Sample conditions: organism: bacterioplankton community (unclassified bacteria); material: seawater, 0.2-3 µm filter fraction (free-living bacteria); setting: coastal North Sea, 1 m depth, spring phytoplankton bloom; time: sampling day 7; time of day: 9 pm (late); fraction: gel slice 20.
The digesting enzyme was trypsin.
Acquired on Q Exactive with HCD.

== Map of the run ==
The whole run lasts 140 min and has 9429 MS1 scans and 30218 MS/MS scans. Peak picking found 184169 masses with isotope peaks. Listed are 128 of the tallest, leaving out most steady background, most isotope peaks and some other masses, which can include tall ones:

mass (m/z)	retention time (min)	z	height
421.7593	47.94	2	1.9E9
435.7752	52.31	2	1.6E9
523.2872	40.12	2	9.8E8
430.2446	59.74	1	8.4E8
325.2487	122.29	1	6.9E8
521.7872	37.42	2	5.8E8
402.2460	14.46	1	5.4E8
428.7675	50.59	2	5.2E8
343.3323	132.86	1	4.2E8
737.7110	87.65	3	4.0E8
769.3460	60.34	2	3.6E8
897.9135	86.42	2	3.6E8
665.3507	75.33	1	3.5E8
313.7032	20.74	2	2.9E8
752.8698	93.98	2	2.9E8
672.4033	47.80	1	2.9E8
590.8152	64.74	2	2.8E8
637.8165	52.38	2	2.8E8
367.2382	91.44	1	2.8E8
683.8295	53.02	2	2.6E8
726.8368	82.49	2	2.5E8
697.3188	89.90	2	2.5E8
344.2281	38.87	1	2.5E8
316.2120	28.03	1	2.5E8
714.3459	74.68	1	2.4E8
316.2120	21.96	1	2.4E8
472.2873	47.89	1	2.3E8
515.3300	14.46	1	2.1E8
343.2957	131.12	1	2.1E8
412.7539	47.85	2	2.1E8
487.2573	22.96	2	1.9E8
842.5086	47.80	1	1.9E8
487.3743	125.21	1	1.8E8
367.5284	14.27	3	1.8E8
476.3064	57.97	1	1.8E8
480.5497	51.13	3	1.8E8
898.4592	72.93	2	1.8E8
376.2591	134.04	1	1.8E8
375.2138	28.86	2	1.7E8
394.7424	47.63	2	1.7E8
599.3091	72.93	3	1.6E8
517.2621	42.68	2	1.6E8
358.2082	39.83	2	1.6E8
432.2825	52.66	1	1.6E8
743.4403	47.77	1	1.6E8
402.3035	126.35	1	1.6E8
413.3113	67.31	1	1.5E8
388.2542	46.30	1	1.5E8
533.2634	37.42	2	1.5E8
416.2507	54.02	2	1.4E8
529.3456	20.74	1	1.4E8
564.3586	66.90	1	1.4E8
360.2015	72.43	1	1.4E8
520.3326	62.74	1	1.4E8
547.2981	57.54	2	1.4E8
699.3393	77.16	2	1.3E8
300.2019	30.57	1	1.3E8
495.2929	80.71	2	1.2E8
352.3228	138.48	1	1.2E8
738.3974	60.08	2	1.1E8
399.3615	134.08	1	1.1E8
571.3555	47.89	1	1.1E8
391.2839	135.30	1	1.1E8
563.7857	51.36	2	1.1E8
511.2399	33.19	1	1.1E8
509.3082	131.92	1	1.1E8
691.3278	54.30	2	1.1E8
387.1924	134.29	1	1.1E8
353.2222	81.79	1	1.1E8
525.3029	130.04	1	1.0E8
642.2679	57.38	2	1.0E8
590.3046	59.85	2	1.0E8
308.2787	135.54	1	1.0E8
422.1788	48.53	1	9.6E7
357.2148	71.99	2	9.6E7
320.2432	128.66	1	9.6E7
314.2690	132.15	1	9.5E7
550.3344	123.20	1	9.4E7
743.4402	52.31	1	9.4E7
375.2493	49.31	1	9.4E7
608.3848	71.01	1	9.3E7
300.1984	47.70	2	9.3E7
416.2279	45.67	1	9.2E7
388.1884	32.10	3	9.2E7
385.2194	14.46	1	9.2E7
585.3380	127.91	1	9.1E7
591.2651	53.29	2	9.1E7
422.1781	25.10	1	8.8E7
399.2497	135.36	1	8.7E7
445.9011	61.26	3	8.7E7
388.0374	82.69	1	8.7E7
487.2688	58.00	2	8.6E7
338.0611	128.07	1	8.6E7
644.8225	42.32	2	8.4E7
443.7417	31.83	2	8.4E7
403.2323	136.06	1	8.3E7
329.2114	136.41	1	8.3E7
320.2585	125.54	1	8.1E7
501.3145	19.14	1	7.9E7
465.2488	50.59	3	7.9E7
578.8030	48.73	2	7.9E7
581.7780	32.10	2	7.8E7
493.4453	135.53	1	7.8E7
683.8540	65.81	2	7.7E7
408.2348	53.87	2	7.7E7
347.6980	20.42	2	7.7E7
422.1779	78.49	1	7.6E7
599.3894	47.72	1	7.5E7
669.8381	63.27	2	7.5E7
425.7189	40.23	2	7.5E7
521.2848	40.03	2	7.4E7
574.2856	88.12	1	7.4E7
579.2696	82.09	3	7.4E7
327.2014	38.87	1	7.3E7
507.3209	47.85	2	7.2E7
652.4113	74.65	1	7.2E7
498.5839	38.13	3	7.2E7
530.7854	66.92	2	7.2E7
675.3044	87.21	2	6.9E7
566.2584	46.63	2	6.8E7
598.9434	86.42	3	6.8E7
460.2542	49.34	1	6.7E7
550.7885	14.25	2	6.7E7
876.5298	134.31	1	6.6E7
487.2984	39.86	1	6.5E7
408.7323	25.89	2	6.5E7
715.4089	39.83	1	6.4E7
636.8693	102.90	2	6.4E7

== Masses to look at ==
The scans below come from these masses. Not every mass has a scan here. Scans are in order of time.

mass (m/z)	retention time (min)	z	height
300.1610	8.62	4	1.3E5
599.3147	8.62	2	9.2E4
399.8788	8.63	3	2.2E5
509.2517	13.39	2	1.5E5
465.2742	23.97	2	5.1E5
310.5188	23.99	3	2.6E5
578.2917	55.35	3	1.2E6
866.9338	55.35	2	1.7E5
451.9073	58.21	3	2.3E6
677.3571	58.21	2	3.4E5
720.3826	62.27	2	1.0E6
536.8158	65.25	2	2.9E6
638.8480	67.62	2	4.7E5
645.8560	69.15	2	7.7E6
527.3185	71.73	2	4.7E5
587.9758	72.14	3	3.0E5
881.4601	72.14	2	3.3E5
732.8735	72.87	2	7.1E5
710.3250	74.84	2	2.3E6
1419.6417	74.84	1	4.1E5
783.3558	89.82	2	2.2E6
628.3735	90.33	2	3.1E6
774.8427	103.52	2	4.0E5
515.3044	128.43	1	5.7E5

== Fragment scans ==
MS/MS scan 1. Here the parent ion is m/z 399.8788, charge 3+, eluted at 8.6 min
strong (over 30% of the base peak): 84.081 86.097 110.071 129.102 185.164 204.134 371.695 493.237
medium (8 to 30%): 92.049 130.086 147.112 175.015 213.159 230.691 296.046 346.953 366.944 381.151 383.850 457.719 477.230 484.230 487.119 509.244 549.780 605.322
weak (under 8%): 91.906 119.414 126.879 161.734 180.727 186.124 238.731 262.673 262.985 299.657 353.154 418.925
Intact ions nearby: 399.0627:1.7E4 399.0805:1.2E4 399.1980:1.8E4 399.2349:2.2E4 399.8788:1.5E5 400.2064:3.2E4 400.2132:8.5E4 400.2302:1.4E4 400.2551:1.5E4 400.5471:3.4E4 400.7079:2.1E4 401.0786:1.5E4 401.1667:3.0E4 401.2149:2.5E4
Plausible peptides:
1) VIAGDHKGSEGK | near certain, 99%
Peaks accounted for: 84.081: immonium K-NH3 | 86.097: immonium L/I | 110.071: immonium H | 129.102: y1-H2O | 130.086: y1-NH3 | 147.112: y1 | 185.164: a2 | 186.124: y2-H2O | 204.134: y2 | 213.159: b2 | 371.695: y7^2 | 381.151: int(AGDH) | 457.719: y9^2 | 477.230: y5 | 484.230: y10-H2O^2 | 493.237: y10^2 | 549.780: y11^2 | 605.322: y6

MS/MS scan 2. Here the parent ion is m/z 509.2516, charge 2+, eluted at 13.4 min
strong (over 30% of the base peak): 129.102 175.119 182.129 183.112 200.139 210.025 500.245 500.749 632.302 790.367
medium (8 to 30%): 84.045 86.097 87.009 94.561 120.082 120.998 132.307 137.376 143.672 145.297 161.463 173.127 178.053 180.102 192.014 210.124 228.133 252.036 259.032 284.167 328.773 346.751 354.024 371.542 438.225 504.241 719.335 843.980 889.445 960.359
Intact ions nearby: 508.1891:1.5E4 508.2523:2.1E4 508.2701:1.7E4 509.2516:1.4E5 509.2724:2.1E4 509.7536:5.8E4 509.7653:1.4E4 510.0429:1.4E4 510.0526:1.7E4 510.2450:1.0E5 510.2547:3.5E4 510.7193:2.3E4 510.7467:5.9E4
Plausible peptides:
1) QVASQEAER | near certain, 99%
Peaks accounted for: 84.045: immonium E-H2O | 175.119: y1 | 200.139: a2 | 210.124: b2-H2O | 228.133: b2 | 500.245: prec-H2O^2 | 500.749: prec-H2O^2 M+1 | 504.241: y4 | 632.302: y5 | 719.335: y6 | 790.367: y7 | 889.445: y8

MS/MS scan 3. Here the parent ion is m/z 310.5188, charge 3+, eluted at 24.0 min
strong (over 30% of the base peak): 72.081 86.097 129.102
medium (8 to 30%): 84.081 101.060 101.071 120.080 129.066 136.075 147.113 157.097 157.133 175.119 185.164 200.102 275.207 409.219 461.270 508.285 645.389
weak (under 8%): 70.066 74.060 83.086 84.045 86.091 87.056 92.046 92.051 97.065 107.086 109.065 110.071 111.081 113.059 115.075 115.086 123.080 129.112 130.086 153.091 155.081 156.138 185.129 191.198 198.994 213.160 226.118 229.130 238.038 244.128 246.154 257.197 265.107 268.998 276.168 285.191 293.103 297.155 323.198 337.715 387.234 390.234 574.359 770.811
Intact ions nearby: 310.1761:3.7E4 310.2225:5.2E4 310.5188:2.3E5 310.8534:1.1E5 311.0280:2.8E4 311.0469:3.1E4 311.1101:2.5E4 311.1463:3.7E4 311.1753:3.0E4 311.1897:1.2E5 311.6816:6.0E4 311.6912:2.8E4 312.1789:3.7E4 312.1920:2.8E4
Plausible peptides:
1) GVGAAIADKK | near certain, 99%
Peaks accounted for: 72.081: immonium V | 74.060: y1^2 | 84.081: immonium K-NH3 | 86.097: immonium L/I | 101.071: int(GA-CO) | 129.066: int(GA) | 129.102: a2 | 130.086: y1-NH3 | 147.113: y1 | 157.097: b2 | 157.133: int(AI-CO) | 185.129: int(AI) | 200.102: int(GAA) | 244.128: int(DK) | 257.197: y2-H2O | 275.207: y2 | 323.198: y6^2 | 387.234: y8^2 | 390.234: y3 | 461.270: y4 | 574.359: y5 | 645.389: y6

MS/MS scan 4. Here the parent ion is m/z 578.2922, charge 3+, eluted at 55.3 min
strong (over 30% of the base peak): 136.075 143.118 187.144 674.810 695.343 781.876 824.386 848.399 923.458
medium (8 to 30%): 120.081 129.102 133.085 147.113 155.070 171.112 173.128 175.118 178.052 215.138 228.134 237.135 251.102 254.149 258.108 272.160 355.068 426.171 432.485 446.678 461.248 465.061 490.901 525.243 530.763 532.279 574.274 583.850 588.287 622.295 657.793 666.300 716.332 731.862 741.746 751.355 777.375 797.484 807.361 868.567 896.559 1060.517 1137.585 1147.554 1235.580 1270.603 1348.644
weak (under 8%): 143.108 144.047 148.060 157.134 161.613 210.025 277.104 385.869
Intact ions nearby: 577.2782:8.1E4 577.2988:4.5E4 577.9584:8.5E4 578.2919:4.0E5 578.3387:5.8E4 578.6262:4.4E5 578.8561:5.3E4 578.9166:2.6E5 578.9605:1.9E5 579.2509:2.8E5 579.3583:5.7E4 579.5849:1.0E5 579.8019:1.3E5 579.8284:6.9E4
Plausible peptides:
1) GITINSSHVEYATANR | near certain, 99%
Peaks accounted for: 136.075: immonium Y | 143.118: a2 | 171.112: b2 | 175.118: y1 | 187.144: int(IT-CO) | 215.138: int(IT) | 228.134: int(IN) | 237.135: int(HV) | 254.149: b3-H2O | 272.160: b3 | 426.171: int(NSSH) | 461.248: y4 | 530.763: y9^2 | 532.279: y5 | 574.274: y10^2 | 666.300: y12-NH3^2 | 674.810: y12^2 | 695.343: y6 | 781.876: y14^2 | 807.361: y7-NH3 | 824.386: y7 | 923.458: y8 | 1060.517: y9 | 1147.554: y10 | 1348.644: y12

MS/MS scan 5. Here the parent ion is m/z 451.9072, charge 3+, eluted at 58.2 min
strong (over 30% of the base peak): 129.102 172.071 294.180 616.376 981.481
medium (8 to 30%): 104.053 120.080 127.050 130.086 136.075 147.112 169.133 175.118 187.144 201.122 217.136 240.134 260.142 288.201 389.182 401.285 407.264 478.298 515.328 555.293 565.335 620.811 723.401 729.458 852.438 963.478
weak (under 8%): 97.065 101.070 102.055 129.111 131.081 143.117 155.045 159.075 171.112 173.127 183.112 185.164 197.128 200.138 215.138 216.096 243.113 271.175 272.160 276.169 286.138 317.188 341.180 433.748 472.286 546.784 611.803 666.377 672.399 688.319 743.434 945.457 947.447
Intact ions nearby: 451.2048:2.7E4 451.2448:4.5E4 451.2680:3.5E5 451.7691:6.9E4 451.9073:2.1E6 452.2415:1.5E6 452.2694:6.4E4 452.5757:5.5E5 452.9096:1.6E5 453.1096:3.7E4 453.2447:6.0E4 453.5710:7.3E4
Plausible peptides:
1) IMKEEGTSALFK | near certain, 99%
Peaks accounted for: 102.055: immonium E | 104.053: immonium M | 120.080: immonium F | 129.102: y1-H2O | 130.086: y1-NH3 | 147.112: y1 | 217.136: a2 | 272.160: int(SAL) | 276.169: y2-H2O | 294.180: y2 | 389.182: int(MKE) | 407.264: y3 | 478.298: y4 | 546.784: y10-NH3^2 | 555.293: y10^2 | 565.335: y5 | 611.803: y11-H2O^2 | 620.811: y11^2 | 666.377: y6 | 723.401: y7 | 852.438: y8 | 947.447: b9 | 963.478: y9-H2O | 981.481: y9

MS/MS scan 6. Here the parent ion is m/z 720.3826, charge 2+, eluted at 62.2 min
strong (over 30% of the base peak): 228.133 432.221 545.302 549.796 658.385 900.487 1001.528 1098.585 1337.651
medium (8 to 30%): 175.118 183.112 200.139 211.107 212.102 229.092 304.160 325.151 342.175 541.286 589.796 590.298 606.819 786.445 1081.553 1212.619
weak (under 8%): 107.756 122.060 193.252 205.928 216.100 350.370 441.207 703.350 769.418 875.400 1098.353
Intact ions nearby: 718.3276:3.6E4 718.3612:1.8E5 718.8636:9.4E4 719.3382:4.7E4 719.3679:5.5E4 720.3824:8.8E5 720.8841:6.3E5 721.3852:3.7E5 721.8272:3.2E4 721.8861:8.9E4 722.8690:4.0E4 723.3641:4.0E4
Plausible peptides:
1) LNNPTNQILQER | near certain, 99%
Peaks accounted for: 175.118: y1 | 200.139: a2 | 211.107: b2-NH3 | 212.102: int(NP) | 228.133: b2 | 229.092: int(NN) | 304.160: y2 | 325.151: b3-NH3 | 342.175: b3 | 432.221: y3 | 441.207: int(PTNQ) | 541.286: y9-NH3^2 | 545.302: y4 | 549.796: y9^2 | 606.819: y10^2 | 658.385: y5 | 769.418: y6-NH3 | 786.445: y6 | 900.487: y7 | 1001.528: y8 | 1081.553: y9-NH3 | 1098.585: y9 | 1212.619: y10

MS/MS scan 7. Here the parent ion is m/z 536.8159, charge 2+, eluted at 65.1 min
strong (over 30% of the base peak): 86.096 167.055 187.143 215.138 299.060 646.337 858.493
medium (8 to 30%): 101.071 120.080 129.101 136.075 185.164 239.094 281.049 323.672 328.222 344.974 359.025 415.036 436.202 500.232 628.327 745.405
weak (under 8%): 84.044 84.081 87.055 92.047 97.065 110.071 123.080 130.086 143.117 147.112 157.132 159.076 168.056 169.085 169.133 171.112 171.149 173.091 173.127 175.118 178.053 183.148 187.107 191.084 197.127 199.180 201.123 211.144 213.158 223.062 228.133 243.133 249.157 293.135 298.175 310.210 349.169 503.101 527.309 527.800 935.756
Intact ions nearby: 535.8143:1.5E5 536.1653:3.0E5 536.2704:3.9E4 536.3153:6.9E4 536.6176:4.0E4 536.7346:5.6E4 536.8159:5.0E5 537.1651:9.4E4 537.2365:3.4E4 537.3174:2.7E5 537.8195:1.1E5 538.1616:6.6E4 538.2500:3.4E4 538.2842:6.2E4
Plausible peptides:
1) TLLVPISSDK | near certain, 99%
Peaks accounted for: 84.081: immonium K-NH3 | 86.096: immonium L/I | 129.101: y1-H2O | 130.086: y1-NH3 | 147.112: y1 | 173.127: int(IS-CO) | 183.148: int(PI-CO) | 185.164: int(LV-CO) | 187.143: a2 | 197.127: b2-H2O | 201.123: int(IS) | 211.144: int(PI) | 213.158: int(LV) | 215.138: b2 | 298.175: int(PIS) | 310.210: b3-H2O | 323.672: y6^2 | 328.222: b3 | 349.169: y3 | 436.202: y4 | 500.232: int(PISSD) | 628.327: y6-H2O | 646.337: y6 | 745.405: y7 | 858.493: y8

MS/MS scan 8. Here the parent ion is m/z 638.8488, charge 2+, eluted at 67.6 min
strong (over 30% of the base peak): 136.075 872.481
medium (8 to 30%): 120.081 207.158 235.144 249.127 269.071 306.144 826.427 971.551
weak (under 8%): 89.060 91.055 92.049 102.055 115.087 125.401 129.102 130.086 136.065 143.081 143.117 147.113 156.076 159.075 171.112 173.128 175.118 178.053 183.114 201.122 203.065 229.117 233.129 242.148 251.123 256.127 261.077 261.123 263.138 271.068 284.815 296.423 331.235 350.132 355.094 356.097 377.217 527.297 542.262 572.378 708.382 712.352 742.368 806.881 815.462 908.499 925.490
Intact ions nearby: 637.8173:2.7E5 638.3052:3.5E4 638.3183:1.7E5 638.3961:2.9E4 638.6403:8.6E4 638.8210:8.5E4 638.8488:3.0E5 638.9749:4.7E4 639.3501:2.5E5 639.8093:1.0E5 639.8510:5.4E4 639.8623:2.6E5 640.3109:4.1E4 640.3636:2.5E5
Plausible peptides:
1) AAYVGGADLQALK | near certain, 99%
Peaks accounted for: 115.087: a2 | 129.102: y1-H2O | 130.086: y1-NH3 | 136.075: immonium Y | 143.081: b2 | 147.113: y1 | 201.122: int(DL-CO) | 229.117: int(DL) | 235.144: int(YV-CO) | 242.148: int(LQ) | 263.138: int(YV) | 306.144: b3 | 331.235: y3 | 572.378: y5 | 815.462: y8 | 872.481: y9 | 971.551: y10

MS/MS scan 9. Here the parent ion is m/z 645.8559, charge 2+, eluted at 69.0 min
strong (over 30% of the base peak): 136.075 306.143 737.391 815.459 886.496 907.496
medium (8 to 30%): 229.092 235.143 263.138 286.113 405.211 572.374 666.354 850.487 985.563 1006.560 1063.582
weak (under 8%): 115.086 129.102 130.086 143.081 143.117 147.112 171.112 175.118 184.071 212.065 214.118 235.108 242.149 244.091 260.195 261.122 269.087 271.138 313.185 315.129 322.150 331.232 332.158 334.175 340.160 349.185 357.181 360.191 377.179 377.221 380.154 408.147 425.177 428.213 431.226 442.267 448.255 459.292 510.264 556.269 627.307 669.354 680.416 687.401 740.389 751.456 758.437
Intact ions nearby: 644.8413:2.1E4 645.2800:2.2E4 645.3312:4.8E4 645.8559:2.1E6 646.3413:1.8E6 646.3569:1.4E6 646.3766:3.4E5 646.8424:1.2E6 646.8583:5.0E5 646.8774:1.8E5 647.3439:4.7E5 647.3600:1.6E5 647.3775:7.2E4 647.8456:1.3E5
Plausible peptides: not identified

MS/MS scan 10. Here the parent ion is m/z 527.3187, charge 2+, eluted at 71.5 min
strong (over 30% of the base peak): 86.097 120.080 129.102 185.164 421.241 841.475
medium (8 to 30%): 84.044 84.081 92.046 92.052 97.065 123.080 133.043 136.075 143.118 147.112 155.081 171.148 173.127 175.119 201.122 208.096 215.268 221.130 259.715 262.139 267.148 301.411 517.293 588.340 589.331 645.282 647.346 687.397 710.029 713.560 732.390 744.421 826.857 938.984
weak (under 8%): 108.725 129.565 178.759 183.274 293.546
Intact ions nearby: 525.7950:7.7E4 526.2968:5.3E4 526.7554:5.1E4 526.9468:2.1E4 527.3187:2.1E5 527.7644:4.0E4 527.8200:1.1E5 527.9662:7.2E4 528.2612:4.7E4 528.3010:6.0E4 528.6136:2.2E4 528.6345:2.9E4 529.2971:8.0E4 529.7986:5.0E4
Plausible peptides:
1) VLPGVAALADK | near certain, 99%
Peaks accounted for: 84.081: immonium K-NH3 | 86.097: immonium L/I | 129.102: y1-H2O | 147.112: y1 | 155.081: int(PG) | 185.164: a2 | 262.139: y2 | 421.241: y9^2 | 517.293: y5 | 588.340: y6 | 687.397: y7 | 744.421: y8 | 841.475: y9

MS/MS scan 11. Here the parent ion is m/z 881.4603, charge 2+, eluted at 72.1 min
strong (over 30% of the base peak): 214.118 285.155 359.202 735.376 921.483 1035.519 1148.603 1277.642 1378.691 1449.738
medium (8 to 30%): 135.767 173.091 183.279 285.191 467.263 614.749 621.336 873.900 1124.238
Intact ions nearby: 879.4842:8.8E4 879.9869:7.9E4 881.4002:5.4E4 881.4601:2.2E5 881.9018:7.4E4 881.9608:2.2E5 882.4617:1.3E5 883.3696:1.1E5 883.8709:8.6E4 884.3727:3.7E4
Plausible peptides:
1) VGGVATEINSVNYVSPR | near certain, 99%
Peaks accounted for: 173.091: int(AT) | 214.118: b3 | 285.155: int(GGVA) | 359.202: y3 | 467.263: b6-H2O | 621.336: y5 | 735.376: y6 | 921.483: y8 | 1035.519: y9 | 1148.603: y10 | 1277.642: y11 | 1378.691: y12 | 1449.738: y13

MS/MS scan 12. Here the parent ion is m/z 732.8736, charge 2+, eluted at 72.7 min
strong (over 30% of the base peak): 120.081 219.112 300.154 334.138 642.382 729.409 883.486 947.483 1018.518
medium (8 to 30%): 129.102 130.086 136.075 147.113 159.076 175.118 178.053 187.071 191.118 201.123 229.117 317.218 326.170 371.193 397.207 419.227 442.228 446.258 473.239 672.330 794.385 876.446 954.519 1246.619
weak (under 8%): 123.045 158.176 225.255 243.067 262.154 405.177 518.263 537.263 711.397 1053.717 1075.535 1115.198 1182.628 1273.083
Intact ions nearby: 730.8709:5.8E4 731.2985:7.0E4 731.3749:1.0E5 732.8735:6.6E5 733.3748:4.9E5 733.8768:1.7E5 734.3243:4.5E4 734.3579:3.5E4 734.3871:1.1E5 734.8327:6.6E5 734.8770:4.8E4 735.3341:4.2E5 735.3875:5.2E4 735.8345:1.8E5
Plausible peptides:
1) FADLAAM[Oxidation]SPVDAIK | near certain, 99%
Peaks accounted for: 120.081: immonium F | 129.102: y1-H2O | 130.086: y1-NH3 | 147.113: y1 | 159.076: int(AD-CO) | 187.071: int(AD) | 191.118: a2 | 201.123: int(DL-CO) | 219.112: b2 | 229.117: int(DL) | 300.154: int(ADL) | 334.138: b3 | 371.193: int(ADLA) | 446.258: y4 | 518.263: b5 | 642.382: y6 | 672.330: b7-CH4SO | 711.397: y7-H2O | 729.409: y7 | 876.446: y8 | 883.486: y9-CH4SO | 947.483: y9 | 954.519: y10-CH4SO | 1018.518: y10 | 1182.628: y12-CH4SO | 1246.619: y12

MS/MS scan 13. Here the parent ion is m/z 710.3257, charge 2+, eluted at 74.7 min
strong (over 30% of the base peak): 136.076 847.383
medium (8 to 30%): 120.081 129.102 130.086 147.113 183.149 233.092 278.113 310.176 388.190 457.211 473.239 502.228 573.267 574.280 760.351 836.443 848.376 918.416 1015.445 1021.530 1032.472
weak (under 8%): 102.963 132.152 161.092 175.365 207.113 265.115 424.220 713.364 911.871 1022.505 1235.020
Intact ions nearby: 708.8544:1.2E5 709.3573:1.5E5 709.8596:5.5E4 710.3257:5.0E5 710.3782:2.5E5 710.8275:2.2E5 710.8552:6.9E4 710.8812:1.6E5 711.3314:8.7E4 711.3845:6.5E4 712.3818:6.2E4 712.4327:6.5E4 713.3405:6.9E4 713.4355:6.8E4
Plausible peptides:
1) [Gln->pyro-Glu]-QLYNASADTYYK | near certain, 99%
Peaks accounted for: 129.102: y1-H2O | 130.086: y1-NH3 | 136.076: immonium Y | 147.113: y1 | 207.113: b2-H2O | 278.113: int(YN) | 310.176: y2 | 388.190: b3 | 473.239: y3 | 502.228: b4 | 573.267: b5 | 574.280: y4 | 760.351: y6 | 847.383: y7 | 918.416: y8 | 1015.445: y9-NH3 | 1032.472: y9

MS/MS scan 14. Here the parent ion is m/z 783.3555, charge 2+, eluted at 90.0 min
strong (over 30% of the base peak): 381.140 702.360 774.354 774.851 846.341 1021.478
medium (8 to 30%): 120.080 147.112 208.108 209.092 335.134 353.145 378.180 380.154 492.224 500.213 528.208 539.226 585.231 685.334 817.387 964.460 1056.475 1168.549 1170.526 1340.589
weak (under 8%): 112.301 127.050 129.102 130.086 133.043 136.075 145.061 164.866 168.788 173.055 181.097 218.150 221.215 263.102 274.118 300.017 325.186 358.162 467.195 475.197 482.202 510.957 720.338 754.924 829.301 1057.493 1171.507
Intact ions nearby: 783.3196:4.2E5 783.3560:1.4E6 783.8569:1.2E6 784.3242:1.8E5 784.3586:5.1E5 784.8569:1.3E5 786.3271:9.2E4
Plausible peptides:
1) QPGDFGFDPLNC[Carbamidomethyl]AK | near certain, 99%
Peaks accounted for: 120.080: immonium F | 129.102: y1-H2O | 130.086: y1-NH3 | 133.043: immonium C(cam) | 145.061: int(GD-CO) | 147.112: y1 | 173.055: int(GD) | 208.108: b2-H2O | 209.092: b2-NH3 | 218.150: y2 | 263.102: int(DF) | 325.186: int(PLN) | 378.180: y3 | 380.154: b4-H2O | 381.140: b4-NH3 | 467.195: int(DFGF) | 475.197: y4-NH3 | 492.224: y4 | 528.208: b5-NH3 | 585.231: b6-NH3 | 685.334: y6-NH3 | 702.360: y6 | 774.354: prec-H2O^2 | 774.851: prec-H2O^2 M+1 | 817.387: y7 | 846.341: b8-H2O | 964.460: y8 | 1021.478: y9 | 1056.475: b10-H2O | 1168.549: y10 | 1170.526: b11-H2O | 1171.507: b11-NH3 | 1340.589: y12

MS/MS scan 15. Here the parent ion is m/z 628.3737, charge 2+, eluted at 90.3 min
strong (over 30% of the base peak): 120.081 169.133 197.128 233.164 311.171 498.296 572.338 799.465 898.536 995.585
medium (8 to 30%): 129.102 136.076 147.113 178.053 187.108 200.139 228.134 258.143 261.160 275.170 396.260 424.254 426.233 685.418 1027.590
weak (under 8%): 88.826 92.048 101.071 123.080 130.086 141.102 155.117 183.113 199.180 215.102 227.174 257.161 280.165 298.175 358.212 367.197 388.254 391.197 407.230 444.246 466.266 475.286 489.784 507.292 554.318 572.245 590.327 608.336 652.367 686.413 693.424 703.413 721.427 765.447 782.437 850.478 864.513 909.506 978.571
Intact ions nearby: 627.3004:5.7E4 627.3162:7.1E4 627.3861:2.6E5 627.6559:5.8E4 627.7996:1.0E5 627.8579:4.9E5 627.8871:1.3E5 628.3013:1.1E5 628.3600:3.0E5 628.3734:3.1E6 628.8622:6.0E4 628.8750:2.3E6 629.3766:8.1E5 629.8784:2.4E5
Plausible peptides:
1) IFPVNLPSIQK | near certain, 99%
Peaks accounted for: 101.071: immonium Q | 120.081: immonium F | 129.102: y1-H2O | 130.086: y1-NH3 | 147.113: y1 | 169.133: int(PV-CO) | 197.128: int(PV) | 200.139: int(NL-CO) | 228.134: int(NL) | 233.164: a2 | 257.161: y2-H2O | 258.143: y2-NH3 | 261.160: b2 | 275.170: y2 | 280.165: int(LPS-H2O) | 298.175: int(LPS) | 311.171: int(PVN) | 358.212: b3 | 388.254: y3 | 424.254: int(PVNL) | 426.233: int(PSIQ) | 475.286: y4 | 489.784: y9-NH3^2 | 498.296: y9^2 | 572.338: y5 | 608.336: int(PVNLPS) | 685.418: y6 | 782.437: y7-NH3 | 799.465: y7 | 850.478: b8-H2O | 898.536: y8 | 995.585: y9

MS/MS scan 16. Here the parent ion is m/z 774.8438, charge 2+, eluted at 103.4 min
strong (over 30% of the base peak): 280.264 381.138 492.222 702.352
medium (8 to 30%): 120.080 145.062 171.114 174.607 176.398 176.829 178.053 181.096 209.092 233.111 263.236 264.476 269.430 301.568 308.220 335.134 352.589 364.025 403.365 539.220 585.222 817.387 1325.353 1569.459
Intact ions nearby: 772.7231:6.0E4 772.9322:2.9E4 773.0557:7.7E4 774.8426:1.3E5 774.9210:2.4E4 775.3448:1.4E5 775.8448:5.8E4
Relative to scan 14, this peptide measures about 17.02 Da lighter. The peaks in common include that scan's y4, y6 and y7.
Plausible peptides:
1) [Gln->pyro-Glu]-QPGDFGFDPLNC[Carbamidomethyl]AK | very likely, 90%
Peaks accounted for: 120.080: immonium F | 181.096: a2 | 209.092: b2 | 381.138: b4 | 492.222: y4 | 585.222: b6 | 702.352: y6 | 817.387: y7

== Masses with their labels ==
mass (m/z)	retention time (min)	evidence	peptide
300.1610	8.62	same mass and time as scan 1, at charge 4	VIAGDHKGSEGK
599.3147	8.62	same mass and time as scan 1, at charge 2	VIAGDHKGSEGK
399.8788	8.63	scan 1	VIAGDHKGSEGK
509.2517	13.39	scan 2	QVASQEAER
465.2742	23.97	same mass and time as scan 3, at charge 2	GVGAAIADKK
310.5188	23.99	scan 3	GVGAAIADKK
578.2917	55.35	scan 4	GITINSSHVEYATANR
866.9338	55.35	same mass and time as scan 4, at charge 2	GITINSSHVEYATANR
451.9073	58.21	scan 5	IMKEEGTSALFK
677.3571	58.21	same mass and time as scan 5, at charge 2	IMKEEGTSALFK
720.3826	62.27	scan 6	LNNPTNQILQER
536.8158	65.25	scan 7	TLLVPISSDK
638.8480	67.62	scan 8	AAYVGGADLQALK
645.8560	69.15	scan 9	unassigned
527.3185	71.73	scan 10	VLPGVAALADK
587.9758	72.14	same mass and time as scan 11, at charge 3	VGGVATEINSVNYVSPR
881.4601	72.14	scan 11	VGGVATEINSVNYVSPR
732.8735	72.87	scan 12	FADLAAM[Oxidation]SPVDAIK
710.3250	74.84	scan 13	[Gln->pyro-Glu]-QLYNASADTYYK
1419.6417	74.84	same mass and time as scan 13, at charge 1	[Gln->pyro-Glu]-QLYNASADTYYK
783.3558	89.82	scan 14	QPGDFGFDPLNC[Carbamidomethyl]AK
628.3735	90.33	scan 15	IFPVNLPSIQK
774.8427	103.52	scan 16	[Gln->pyro-Glu]-QPGDFGFDPLNC[Carbamidomethyl]AK
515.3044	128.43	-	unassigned